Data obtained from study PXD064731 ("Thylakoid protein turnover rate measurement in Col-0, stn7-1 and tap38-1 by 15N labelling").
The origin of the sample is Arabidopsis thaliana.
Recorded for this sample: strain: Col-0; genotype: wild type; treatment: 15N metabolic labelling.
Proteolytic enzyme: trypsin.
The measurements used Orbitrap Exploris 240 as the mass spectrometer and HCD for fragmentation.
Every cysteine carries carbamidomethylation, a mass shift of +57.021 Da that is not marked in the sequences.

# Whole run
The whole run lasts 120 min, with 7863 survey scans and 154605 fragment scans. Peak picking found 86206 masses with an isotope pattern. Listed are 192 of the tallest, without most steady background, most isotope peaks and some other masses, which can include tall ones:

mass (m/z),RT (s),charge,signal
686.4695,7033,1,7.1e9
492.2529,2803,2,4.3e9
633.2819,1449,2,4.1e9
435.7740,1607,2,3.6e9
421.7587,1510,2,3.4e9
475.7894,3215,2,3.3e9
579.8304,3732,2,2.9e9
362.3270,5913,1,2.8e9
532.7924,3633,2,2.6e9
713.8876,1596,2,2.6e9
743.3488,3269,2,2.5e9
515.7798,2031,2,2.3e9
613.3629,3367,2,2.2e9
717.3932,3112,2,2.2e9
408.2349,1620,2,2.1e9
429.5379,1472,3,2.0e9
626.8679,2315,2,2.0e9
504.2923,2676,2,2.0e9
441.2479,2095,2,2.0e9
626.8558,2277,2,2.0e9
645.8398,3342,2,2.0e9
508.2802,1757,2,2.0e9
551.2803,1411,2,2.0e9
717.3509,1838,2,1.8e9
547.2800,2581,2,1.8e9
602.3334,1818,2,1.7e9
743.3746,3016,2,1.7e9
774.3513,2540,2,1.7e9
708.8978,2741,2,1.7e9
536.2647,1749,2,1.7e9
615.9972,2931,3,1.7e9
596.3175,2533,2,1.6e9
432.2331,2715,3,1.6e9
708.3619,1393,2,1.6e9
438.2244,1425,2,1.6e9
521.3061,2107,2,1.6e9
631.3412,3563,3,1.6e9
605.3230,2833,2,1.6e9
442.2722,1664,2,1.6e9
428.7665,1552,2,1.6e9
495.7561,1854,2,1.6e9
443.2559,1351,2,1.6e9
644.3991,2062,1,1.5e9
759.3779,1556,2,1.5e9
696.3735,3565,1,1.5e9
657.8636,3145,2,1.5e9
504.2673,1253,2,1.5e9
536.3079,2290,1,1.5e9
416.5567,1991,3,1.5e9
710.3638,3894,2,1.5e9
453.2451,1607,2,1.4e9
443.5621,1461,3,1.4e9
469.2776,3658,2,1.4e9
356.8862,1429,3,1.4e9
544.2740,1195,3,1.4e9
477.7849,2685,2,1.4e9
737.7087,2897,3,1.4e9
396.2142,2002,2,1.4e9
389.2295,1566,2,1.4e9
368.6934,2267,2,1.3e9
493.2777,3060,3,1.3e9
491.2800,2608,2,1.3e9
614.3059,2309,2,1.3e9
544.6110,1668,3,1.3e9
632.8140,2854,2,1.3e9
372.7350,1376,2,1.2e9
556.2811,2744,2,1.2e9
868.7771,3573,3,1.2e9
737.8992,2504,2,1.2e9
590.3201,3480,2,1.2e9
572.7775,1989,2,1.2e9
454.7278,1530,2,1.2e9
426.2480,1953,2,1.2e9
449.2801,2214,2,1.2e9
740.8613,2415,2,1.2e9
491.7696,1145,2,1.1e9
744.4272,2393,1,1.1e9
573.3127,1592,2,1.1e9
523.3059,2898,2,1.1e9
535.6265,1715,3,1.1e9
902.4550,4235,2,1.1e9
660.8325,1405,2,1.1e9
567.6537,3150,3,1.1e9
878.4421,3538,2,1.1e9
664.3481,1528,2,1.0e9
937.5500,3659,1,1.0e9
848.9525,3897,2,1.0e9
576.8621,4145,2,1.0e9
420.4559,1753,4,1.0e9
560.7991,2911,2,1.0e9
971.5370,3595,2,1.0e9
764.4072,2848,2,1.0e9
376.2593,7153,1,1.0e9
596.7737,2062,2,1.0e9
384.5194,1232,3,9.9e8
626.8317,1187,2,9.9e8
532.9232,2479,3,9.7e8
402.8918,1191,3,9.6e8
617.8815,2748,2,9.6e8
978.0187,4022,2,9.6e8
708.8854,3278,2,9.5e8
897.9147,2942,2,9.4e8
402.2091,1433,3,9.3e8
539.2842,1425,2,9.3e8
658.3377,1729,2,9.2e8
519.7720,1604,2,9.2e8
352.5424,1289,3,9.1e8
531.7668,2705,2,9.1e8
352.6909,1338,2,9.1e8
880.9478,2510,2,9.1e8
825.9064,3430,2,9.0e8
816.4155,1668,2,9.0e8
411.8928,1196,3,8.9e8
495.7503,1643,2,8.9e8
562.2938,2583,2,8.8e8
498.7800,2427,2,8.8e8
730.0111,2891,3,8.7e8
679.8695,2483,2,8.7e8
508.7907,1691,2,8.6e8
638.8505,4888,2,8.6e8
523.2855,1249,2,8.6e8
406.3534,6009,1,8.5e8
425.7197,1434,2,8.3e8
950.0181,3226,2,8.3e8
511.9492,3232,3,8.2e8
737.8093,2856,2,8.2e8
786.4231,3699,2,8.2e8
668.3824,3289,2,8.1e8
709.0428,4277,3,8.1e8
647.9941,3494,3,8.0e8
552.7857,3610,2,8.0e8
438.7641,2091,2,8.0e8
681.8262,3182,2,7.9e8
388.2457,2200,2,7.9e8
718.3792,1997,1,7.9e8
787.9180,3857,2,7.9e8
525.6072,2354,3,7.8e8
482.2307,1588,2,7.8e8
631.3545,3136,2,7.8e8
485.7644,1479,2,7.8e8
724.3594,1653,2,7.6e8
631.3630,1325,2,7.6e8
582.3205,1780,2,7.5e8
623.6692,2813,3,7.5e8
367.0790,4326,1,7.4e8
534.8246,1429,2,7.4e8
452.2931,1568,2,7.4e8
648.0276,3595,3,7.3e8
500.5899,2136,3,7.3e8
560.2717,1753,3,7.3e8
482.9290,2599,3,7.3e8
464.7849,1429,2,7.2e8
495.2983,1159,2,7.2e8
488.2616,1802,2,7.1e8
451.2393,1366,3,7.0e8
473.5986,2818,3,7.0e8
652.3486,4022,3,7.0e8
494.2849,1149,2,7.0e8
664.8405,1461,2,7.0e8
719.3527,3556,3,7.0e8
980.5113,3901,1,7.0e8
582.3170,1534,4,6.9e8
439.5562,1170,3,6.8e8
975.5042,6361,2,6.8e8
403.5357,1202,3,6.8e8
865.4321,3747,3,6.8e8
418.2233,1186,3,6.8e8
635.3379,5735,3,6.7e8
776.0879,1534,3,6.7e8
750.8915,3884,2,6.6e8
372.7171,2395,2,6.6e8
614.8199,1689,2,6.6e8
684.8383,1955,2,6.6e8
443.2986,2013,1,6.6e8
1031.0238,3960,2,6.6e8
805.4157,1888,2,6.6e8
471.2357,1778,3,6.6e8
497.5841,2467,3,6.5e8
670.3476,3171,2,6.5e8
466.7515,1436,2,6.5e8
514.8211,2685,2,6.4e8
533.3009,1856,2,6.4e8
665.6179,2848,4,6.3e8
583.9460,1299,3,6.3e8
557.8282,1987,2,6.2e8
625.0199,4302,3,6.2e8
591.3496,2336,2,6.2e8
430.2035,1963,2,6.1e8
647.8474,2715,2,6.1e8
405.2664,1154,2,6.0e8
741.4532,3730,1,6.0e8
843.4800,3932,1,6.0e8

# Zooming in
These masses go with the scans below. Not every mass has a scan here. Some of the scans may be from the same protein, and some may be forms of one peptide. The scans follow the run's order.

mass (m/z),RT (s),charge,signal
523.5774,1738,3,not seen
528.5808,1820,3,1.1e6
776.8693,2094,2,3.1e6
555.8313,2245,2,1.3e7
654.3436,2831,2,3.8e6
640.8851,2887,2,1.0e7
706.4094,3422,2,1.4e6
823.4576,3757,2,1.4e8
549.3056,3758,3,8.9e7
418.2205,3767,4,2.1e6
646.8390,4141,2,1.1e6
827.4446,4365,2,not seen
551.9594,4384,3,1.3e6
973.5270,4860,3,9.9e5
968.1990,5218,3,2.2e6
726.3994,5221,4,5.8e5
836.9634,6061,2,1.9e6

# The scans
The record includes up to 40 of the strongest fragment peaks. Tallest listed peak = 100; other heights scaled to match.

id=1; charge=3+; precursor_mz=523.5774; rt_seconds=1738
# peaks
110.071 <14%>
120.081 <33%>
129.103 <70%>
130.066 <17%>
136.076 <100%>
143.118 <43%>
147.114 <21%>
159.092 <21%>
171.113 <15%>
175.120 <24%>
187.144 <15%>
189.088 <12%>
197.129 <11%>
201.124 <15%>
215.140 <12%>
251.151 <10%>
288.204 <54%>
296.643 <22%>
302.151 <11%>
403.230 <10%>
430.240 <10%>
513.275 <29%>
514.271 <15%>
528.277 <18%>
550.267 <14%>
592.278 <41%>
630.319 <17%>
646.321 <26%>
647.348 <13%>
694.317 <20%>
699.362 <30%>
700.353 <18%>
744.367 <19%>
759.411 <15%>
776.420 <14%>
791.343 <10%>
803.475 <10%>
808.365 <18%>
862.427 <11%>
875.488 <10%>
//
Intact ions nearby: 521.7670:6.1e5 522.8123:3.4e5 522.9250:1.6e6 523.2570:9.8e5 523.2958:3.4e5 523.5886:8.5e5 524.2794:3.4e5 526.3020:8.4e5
Assignments:
m/z 147.114: y1
m/z 592.278: y6
m/z 296.643: y6^2+
m/z 513.275: b4
m/z 699.362: b5
m/z 862.427: b6
m/z 129.103: y1-H2O
m/z 528.277: y6-CH4SO
m/z 136.076: immonium Y
m/z 159.092: immonium W
Putative peptide: RLQDWYN(+0.98)PGSM(+15.99)GK
ID confidence: outside chance

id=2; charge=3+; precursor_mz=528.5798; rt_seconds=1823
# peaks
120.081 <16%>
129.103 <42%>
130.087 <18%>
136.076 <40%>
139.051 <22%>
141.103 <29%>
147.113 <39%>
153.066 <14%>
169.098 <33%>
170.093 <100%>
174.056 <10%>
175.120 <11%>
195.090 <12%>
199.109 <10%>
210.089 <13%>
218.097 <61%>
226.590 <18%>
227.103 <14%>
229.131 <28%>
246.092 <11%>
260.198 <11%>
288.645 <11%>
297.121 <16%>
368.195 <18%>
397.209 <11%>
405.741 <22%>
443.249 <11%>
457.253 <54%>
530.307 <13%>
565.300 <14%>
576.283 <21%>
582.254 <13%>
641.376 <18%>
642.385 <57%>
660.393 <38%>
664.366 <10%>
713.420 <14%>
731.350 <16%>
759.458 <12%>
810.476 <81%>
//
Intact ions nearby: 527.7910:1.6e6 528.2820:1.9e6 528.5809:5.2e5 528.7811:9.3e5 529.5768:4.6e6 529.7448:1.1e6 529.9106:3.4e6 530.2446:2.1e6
Assignments:
m/z 147.113: y1
m/z 576.283: y6
m/z 288.645: y6^2+
m/z 731.350: b5
m/z 129.103: y1-H2O
m/z 130.087: y1-NH3
m/z 136.076: immonium Y
Putative peptide: RLQDW(+31.99)YNPGSMGK
ID confidence: outside chance

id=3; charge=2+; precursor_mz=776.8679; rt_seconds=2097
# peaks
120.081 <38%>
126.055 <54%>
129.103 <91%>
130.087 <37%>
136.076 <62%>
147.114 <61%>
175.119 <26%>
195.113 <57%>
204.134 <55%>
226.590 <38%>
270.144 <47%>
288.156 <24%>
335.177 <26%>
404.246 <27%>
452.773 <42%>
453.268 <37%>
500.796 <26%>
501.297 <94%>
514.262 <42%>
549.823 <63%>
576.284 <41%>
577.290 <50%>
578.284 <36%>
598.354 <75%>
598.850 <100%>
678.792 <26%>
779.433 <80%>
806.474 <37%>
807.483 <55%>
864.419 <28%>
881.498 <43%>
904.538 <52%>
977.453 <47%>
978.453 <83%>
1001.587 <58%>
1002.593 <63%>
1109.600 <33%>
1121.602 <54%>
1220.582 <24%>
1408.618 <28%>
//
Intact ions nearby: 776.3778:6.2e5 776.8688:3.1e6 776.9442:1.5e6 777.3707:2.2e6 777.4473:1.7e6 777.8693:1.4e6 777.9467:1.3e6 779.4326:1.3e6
Assignments:
m/z 147.114: y1
m/z 204.134: y2
m/z 335.177: y3
m/z 576.284: y6
m/z 514.262: b4
m/z 977.453: b7
m/z 129.103: y1-H2O
m/z 130.087: y1-NH3
m/z 136.076: immonium Y
Putative peptide: RLQ(+0.98)DWYNPGSMGK
ID confidence: probable

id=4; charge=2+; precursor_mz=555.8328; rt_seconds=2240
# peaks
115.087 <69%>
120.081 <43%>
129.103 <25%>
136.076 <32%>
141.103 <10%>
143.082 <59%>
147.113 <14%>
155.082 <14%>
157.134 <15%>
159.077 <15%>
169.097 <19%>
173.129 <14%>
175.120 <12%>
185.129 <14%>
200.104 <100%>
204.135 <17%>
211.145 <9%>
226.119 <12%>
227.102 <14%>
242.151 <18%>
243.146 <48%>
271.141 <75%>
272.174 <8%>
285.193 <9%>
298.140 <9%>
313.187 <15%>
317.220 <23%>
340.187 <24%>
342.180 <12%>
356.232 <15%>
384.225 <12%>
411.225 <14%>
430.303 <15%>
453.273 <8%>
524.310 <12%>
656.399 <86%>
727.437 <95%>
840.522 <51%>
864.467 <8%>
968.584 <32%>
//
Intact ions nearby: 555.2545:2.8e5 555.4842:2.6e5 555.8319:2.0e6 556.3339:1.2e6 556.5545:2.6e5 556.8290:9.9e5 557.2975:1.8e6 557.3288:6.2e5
Assignments:
m/z 147.113: y1
m/z 204.135: y2
m/z 317.220: y3
m/z 430.303: y4
m/z 656.399: y6
m/z 727.437: y7
m/z 840.522: y8
m/z 968.584: y10
m/z 143.082: b2
m/z 200.104: b3
m/z 271.141: b4
m/z 384.225: b5
m/z 129.103: y1-H2O
m/z 115.087: a2
m/z 243.146: a4
m/z 356.232: a5
m/z 141.103: internal-AP-CO
m/z 157.134: internal-AI-CO
m/z 169.097: internal-AP
m/z 185.129: internal-AI
m/z 227.102: internal-PE
m/z 242.151: internal-GAI
m/z 298.140: internal-APE
m/z 313.187: internal-AGAI
m/z 340.187: internal-PEI
m/z 411.225: internal-IAPE
m/z 453.273: internal-PEIL
Putative peptide: AAGAIAPEILGK
ID confidence: secure

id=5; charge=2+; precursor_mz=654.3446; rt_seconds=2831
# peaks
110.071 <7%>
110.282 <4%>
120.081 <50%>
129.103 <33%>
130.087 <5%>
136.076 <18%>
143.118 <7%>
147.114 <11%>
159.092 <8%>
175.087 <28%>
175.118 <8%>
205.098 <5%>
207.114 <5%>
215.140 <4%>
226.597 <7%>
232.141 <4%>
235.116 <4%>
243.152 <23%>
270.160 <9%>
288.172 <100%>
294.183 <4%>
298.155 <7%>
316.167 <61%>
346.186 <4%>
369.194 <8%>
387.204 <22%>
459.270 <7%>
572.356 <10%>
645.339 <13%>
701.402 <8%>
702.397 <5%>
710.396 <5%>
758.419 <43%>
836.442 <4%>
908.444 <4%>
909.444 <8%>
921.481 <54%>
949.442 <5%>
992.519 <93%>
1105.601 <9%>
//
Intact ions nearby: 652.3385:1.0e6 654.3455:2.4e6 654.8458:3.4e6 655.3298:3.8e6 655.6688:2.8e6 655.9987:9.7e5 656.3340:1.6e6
Assignments:
m/z 175.118: y1
m/z 232.141: y2
m/z 346.186: y3
m/z 459.270: y4
m/z 572.356: y5
m/z 701.402: y6
m/z 758.419: y7
m/z 921.481: y8
m/z 992.519: y9
m/z 1105.601: y10
m/z 316.167: b2
m/z 387.204: b3
m/z 298.155: b2-H2O
m/z 369.194: b3-H2O
m/z 175.087: a1
m/z 288.172: a2
m/z 645.339: precursor-H2O^2+
m/z 136.076: immonium Y
m/z 159.092: immonium W
Putative peptide: W(+15.99)LAYGEIINGR
ID confidence: probable

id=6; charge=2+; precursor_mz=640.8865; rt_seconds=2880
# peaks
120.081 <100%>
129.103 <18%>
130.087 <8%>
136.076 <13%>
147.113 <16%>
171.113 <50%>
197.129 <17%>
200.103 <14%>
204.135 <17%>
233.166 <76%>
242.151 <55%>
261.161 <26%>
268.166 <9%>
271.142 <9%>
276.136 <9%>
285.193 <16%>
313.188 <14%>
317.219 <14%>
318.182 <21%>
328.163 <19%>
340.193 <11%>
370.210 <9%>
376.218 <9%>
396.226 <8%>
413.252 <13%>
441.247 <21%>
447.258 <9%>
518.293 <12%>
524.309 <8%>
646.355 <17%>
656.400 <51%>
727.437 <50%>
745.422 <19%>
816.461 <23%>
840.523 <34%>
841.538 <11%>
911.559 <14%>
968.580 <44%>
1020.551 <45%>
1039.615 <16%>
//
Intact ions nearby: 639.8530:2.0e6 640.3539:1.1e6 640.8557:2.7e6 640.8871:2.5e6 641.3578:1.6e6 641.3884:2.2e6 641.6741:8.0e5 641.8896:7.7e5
Against scan 4, this peptide measures about 170.11 Da heavier. Shared peaks include scan 4's y1, y2, y3, y6, y7, y8 and y10. Moved by the same mass: that scan's b2 to 313.188 (b4 here), b3 to 370.210 (b5 here), b4 to 441.247 (b6 here).
Assignments:
m/z 147.113: y1
m/z 204.135: y2
m/z 317.219: y3
m/z 656.400: y6
m/z 727.437: y7
m/z 840.523: y8
m/z 911.559: y9
m/z 968.580: y10
m/z 1039.615: y11
m/z 171.113: b2
m/z 242.151: b3
m/z 313.188: b4
m/z 370.210: b5
m/z 441.247: b6
m/z 129.103: y1-H2O
m/z 130.087: y1-NH3
m/z 285.193: a4
m/z 413.252: a6
m/z 200.103: internal-GAA
m/z 271.142: internal-AAGA
Putative peptide: LGAAGAIAPEILGK
ID confidence: secure

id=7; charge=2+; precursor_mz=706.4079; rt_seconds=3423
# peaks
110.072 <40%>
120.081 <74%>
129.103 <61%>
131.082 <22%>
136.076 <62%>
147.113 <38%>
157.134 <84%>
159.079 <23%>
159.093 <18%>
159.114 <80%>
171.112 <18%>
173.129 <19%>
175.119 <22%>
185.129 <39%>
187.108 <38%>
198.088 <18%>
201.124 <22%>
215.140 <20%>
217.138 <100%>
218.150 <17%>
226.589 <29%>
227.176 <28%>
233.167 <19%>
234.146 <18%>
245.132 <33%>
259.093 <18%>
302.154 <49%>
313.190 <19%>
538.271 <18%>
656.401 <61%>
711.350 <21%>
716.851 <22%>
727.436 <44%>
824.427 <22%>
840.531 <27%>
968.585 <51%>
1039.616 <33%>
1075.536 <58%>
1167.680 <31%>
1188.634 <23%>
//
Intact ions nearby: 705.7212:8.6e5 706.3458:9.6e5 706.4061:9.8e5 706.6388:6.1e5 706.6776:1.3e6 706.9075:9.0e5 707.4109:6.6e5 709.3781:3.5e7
Relative to scan 6, the neutral mass is about 131.04 Da heavier. The peaks in common include scan 6's y1, y6, y7, y8, y10 and y11. Shifted by that mass: that scan's b2 to 302.154 (b3 here).
Assignments:
m/z 147.113: y1
m/z 656.401: y6
m/z 727.436: y7
m/z 840.531: y8
m/z 968.585: y10
m/z 1039.616: y11
m/z 1167.680: y13
m/z 245.132: b2
m/z 302.154: b3
m/z 129.103: y1-H2O
m/z 187.108: y2-NH3
m/z 217.138: a2
m/z 313.190: internal-LGAA
Putative peptide: MLGAAGAIAPEILGK
ID confidence: secure

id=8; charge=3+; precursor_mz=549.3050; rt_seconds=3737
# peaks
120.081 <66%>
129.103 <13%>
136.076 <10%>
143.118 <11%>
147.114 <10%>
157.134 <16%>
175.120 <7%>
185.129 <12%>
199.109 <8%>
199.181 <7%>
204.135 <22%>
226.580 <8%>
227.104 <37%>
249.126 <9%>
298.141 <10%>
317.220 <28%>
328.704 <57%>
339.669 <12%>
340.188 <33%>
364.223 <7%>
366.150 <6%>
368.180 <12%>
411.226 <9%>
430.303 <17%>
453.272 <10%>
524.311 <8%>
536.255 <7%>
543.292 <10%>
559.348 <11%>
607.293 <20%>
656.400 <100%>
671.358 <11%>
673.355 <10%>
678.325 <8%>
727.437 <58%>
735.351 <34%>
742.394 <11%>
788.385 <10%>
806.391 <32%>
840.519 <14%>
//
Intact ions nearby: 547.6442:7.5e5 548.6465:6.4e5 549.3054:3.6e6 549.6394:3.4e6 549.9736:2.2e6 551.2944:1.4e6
Relative to scan 7, the neutral mass is about 234.09 Da heavier. Shared peaks include scan 7's y1, y6, y7 and y8. Moved by the same mass: scan 7's b3 to 536.255 (b5 here).
Assignments:
m/z 147.114: y1
m/z 204.135: y2
m/z 317.220: y3
m/z 430.303: y4
m/z 559.348: y5
m/z 656.400: y6
m/z 328.704: y6^2+
m/z 727.437: y7
m/z 364.223: y7^2+
m/z 840.519: y8
m/z 366.150: b3
m/z 536.255: b5
m/z 607.293: b6
m/z 678.325: b7
m/z 735.351: b8
m/z 806.391: b9
m/z 129.103: y1-H2O
m/z 543.292: b6-CH4SO
m/z 671.358: b8-CH4SO
m/z 742.394: b9-CH4SO
m/z 788.385: b9-H2O
m/z 157.134: internal-AI-CO
m/z 185.129: internal-AI
m/z 199.109: internal-PE-CO
m/z 227.104: internal-PE
m/z 298.141: internal-APE
m/z 340.188: internal-PEI
m/z 411.226: internal-IAPE
m/z 453.272: internal-PEIL
m/z 120.081: immonium F
Putative peptide: FAM(+15.99)LGAAGAIAPEILGK
ID confidence: secure

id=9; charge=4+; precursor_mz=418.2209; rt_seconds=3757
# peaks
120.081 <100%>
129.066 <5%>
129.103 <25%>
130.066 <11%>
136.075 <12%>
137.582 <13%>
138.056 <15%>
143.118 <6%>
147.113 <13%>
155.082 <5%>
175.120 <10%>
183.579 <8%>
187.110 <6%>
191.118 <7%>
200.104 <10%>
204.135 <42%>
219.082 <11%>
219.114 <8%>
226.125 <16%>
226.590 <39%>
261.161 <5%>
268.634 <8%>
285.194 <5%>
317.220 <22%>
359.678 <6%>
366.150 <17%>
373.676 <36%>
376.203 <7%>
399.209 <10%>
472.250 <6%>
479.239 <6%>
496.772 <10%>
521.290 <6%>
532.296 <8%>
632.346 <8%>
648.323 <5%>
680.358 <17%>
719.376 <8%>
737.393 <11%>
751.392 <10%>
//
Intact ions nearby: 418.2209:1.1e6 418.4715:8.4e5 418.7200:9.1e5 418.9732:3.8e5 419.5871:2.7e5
Against scan 8, the neutral mass is about 23.96 Da heavier. The peaks in common include scan 8's b3, y1, y2 and y3. Shifted by that mass, divided by the ion's charge: scan 8's y6 to 680.358, y7 to 751.392, y7^2+ to 376.203.
Assignments:
m/z 147.113: y1
m/z 204.135: y2
m/z 317.220: y3
m/z 680.358: y6
m/z 751.392: y7
m/z 376.203: y7^2+
m/z 496.772: y10^2+
m/z 532.296: y11^2+
m/z 219.114: b2
m/z 366.150: b3
m/z 479.239: b4
m/z 129.103: y1-H2O
m/z 187.110: y2-NH3
m/z 191.118: a2
m/z 129.066: internal-GA
m/z 200.104: internal-GAA
m/z 219.082: internal-AM(+15.99)
m/z 120.081: immonium F
Putative peptide: FAM(+15.99)LGAAGAIAPEILGK + an aluminium ion in place of three protons (+23.958 Da) (site open)
ID confidence: probable

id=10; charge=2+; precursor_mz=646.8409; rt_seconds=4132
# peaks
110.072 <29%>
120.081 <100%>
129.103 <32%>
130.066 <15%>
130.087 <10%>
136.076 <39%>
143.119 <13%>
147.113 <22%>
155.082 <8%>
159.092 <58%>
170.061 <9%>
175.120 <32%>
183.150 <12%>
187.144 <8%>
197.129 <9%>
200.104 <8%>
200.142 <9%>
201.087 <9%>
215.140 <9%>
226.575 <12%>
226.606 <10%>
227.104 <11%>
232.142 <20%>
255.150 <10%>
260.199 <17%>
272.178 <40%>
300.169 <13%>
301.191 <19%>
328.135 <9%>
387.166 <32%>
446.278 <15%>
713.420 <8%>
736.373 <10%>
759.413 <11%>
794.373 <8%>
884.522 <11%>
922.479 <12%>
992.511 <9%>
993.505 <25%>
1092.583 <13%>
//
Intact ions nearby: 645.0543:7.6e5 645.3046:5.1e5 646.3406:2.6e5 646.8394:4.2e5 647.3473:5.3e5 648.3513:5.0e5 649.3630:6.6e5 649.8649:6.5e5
Assignments:
m/z 175.120: y1
m/z 232.142: y2
m/z 759.413: y7
m/z 922.479: y8
m/z 993.505: y9
m/z 300.169: b2
m/z 272.178: a2
m/z 136.076: immonium Y
m/z 159.092: immonium W
Putative peptide: WLAYGEIIN(+0.98)GR
ID confidence: probable

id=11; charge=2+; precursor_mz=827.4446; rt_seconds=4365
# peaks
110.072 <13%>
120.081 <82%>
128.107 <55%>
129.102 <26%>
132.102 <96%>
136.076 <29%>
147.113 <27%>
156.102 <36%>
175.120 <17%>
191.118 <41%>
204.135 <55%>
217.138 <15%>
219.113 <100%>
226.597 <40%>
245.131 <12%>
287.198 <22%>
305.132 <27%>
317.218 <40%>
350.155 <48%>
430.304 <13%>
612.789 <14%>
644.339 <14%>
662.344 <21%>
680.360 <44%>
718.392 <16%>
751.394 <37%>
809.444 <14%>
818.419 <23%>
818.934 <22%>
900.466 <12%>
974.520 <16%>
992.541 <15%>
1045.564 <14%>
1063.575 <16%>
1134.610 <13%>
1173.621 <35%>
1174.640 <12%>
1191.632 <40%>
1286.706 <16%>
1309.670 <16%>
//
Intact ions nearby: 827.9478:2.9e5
Compared with scan 9, the neutral mass is about 15.98 Da lighter. The peaks in common include scan 9's b2, y1, y2, y3, y6 and y7.
Assignments:
m/z 147.113: y1
m/z 204.135: y2
m/z 317.218: y3
m/z 430.304: y4
m/z 680.360: y6
m/z 751.394: y7
m/z 992.541: y10
m/z 1063.575: y11
m/z 1134.610: y12
m/z 1191.632: y13
m/z 718.392: y15^2+
m/z 219.113: b2
m/z 350.155: b3
m/z 662.344: b7
m/z 974.520: b11
m/z 129.102: y1-H2O
m/z 1045.564: y11-H2O
m/z 1173.621: y13-H2O
m/z 1286.706: y14-H2O
m/z 191.118: a2
m/z 818.934: precursor-NH3^2+
m/z 217.138: internal-ML-CO
m/z 245.131: internal-ML
m/z 120.081: immonium F
Putative peptide: FAMLGAAGAIAPEILGK and an aluminium ion in place of three protons (+23.958 Da), position not fixed by the fragments
ID confidence: probable

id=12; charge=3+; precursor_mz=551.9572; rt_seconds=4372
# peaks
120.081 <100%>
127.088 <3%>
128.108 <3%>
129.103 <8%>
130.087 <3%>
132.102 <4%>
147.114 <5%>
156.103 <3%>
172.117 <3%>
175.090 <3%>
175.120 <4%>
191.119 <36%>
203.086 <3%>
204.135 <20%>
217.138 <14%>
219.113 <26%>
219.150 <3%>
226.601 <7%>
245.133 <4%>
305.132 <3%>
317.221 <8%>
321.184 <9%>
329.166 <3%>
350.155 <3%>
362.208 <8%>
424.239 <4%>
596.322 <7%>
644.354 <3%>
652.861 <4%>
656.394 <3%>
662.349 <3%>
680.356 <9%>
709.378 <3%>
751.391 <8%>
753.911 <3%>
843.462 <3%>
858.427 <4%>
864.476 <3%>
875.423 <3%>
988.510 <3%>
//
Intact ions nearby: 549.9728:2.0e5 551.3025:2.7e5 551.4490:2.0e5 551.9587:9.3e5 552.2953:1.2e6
The same neutral mass as scan 11, at another charge and at about the same time. The peaks in common include scan 11's b2, b3, y1, y2, y3, y6 and y7.
Assignments:
m/z 147.114: y1
m/z 204.135: y2
m/z 317.221: y3
m/z 680.356: y6
m/z 751.391: y7
m/z 864.476: y8
m/z 596.322: y13^2+
m/z 652.861: y14^2+
m/z 753.911: y16^2+
m/z 219.113: b2
m/z 350.155: b3
m/z 129.103: y1-H2O
m/z 130.087: y1-NH3
m/z 662.349: y6-H2O
m/z 644.354: y14-NH3^2+
m/z 709.378: y15-H2O^2+
m/z 191.119: a2
m/z 175.090: internal-AM-CO
m/z 203.086: internal-AM
m/z 217.138: internal-ML-CO
m/z 245.133: internal-ML
m/z 120.081: immonium F
Putative peptide: FAMLGAAGAIAPEILGK with an aluminium ion in place of three protons (+23.958 Da) (unlocalised)
ID confidence: probable

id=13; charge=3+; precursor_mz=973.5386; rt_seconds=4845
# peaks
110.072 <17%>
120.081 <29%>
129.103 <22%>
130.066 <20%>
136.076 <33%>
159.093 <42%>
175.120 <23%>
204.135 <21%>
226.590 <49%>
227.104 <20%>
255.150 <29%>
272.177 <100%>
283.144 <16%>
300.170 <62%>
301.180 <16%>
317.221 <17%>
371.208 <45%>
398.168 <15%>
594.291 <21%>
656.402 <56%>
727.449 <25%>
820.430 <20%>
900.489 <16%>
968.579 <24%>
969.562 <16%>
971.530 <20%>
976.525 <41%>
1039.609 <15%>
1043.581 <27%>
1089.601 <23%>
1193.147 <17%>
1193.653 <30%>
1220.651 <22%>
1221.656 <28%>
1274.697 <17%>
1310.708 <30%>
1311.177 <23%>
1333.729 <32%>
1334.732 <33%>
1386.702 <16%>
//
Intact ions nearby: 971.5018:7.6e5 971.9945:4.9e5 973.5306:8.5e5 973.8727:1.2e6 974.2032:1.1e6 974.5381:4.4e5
Compared with scan 8, the neutral mass is about 1272.70 Da heavier. Recurring here: that scan's y2, y3, y6 and y7.
Assignments:
m/z 204.135: y2
m/z 317.221: y3
m/z 656.402: y6
m/z 727.449: y7
m/z 968.579: y10
m/z 1039.609: y11
m/z 1043.581: y21^2+
m/z 1193.147: y24^2+
m/z 1274.697: y25^2+
m/z 300.170: b2
m/z 371.208: b3
m/z 129.103: y1-H2O
m/z 272.177: a2
m/z 227.104: internal-PE
m/z 120.081: immonium F
m/z 136.076: immonium Y
m/z 159.093: immonium W
m/z 1193.653: y24^2+ isotope
Putative peptide: WLAYGEIINGRFAM(+15.99)LGAAGAIAPEILGK
ID confidence: probable

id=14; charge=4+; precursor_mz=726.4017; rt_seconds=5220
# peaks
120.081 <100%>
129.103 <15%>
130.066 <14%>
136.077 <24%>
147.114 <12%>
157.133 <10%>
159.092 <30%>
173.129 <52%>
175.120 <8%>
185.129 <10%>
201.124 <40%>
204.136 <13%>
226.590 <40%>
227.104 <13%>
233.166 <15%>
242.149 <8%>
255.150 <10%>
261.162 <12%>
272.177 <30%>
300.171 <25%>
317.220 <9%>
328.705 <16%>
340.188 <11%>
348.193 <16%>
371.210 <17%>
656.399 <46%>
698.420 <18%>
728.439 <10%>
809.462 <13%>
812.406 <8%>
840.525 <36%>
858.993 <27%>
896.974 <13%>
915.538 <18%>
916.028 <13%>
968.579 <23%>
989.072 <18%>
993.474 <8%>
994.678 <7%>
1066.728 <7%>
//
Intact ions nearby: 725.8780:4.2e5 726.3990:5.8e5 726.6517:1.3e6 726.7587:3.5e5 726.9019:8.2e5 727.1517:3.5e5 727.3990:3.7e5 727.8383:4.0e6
Relative to scan 13, this peptide measures about 16.02 Da lighter. Recurring here: that scan's b2, b3, y2, y3, y6 and y10.
Assignments:
m/z 147.114: y1
m/z 204.136: y2
m/z 317.220: y3
m/z 656.399: y6
m/z 328.705: y6^2+
m/z 840.525: y8
m/z 968.579: y10
m/z 300.171: b2
m/z 371.210: b3
m/z 896.974: b16^2+
m/z 129.103: y1-H2O
m/z 272.177: a2
m/z 157.133: internal-LA-CO
m/z 185.129: internal-LA
m/z 227.104: internal-PE
m/z 242.149: internal-LGA
m/z 340.188: internal-PEI
m/z 348.193: internal-LAY
m/z 120.081: immonium F
m/z 136.077: immonium Y
m/z 159.092: immonium W
Putative peptide: WLAYGEIINGRFAMLGAAGAIAPEILGK
ID confidence: probable

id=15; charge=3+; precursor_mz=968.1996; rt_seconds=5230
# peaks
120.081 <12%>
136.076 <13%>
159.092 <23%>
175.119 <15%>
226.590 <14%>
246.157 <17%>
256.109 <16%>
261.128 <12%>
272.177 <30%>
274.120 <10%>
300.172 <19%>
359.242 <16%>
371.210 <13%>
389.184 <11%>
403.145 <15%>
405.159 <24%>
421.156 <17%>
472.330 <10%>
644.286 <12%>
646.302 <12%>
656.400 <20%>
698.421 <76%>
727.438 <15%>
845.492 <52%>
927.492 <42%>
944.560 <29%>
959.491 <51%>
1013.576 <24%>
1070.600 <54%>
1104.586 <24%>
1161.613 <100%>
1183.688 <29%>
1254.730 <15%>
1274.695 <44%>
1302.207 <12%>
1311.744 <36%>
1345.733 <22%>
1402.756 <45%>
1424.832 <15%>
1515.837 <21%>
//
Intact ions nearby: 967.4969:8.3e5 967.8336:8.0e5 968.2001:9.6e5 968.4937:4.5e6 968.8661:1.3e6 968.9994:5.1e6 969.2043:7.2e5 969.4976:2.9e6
Same neutral mass as scan 14, in a different charge state and at about the same time. Shared peaks include scan 14's b2, b3 and y6.
Assignments:
m/z 656.400: y6
m/z 727.438: y7
m/z 1302.207: y26^2+
m/z 300.172: b2
m/z 371.210: b3
m/z 959.491: b18-NH3^2+
m/z 272.177: a2
m/z 120.081: immonium F
m/z 136.076: immonium Y
m/z 159.092: immonium W
Putative peptide: WLAYGEIINGRFAMLGAAGAIAPEILGK
ID confidence: uncertain

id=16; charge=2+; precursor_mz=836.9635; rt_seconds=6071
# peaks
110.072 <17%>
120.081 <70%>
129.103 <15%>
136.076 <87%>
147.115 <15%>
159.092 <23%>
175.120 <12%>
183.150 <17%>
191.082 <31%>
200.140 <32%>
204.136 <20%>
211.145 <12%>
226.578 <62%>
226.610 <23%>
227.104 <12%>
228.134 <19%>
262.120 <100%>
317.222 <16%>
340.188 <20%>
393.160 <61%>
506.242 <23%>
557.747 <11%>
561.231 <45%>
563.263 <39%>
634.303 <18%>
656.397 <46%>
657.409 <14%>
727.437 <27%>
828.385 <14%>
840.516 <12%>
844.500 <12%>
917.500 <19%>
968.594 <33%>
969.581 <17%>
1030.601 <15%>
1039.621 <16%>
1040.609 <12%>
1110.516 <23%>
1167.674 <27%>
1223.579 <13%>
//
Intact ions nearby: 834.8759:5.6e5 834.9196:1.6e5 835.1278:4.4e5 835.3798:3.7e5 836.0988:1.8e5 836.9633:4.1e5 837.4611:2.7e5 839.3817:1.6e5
Against scan 11, this peptide measures about 19.04 Da heavier. Recurring here: that scan's y1, y2 and y3.
Assignments:
m/z 147.115: y1
m/z 204.136: y2
m/z 317.222: y3
m/z 656.397: y6
m/z 727.437: y7
m/z 840.516: y8
m/z 968.594: y10
m/z 1039.621: y11
m/z 1167.674: y13
m/z 191.082: b1
m/z 262.120: b2
m/z 393.160: b3
m/z 506.242: b4
m/z 563.263: b5
m/z 634.303: b6
m/z 129.103: y1-H2O
m/z 227.104: internal-PE
m/z 340.188: internal-PEI
m/z 120.081: immonium F
Putative peptide: (+43.01)-FAMLGAAGAIAPEILGK
ID confidence: probable

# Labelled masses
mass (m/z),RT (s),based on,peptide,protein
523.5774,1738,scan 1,RLQDWYN(+0.98)PGSM(+15.99)GK (only a guess),"LHCA3, if the peptide is right"
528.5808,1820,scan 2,RLQDW(+31.99)YNPGSMGK (only a guess),"LHCA3, if the peptide is right"
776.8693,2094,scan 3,RLQ(+0.98)DWYNPGSMGK,LHCA3
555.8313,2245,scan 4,AAGAIAPEILGK,LHCA3
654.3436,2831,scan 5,W(+15.99)LAYGEIINGR,LHCA3
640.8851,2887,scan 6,LGAAGAIAPEILGK,LHCA3
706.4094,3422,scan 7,MLGAAGAIAPEILGK,LHCA3
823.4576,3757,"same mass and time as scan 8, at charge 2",FAM(+15.99)LGAAGAIAPEILGK,LHCA3
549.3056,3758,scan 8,FAM(+15.99)LGAAGAIAPEILGK,LHCA3
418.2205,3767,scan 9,"FAM(+15.99)LGAAGAIAPEILGK plus an aluminium ion in place of three protons (+23.958 Da), site not determined",LHCA3
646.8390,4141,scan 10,WLAYGEIIN(+0.98)GR,LHCA3
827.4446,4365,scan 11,"FAMLGAAGAIAPEILGK, carrying an aluminium ion in place of three protons (+23.958 Da) at an undetermined site",LHCA3
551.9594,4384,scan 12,FAMLGAAGAIAPEILGK with an aluminium ion in place of three protons (+23.958 Da) (unlocalised),LHCA3
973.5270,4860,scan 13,WLAYGEIINGRFAM(+15.99)LGAAGAIAPEILGK,LHCA3
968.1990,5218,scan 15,WLAYGEIINGRFAMLGAAGAIAPEILGK (uncertain),"LHCA3, if the peptide is right"
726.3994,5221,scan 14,WLAYGEIINGRFAMLGAAGAIAPEILGK,LHCA3
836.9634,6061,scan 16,(+43.01)-FAMLGAAGAIAPEILGK,LHCA3

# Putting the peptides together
- Scans 3, 4, 5, 6, 7, 8, 9, 10, 11, 12, 13, 14 and 16: 7 peptides of Photosystem I chlorophyll a/b-binding protein 3-1, chloroplastic (LHCA3, Q9SY97). These scans cover residues 95-122 and 170-182 of its 273 residues. Scans 1, 2 and 15 may belong here too.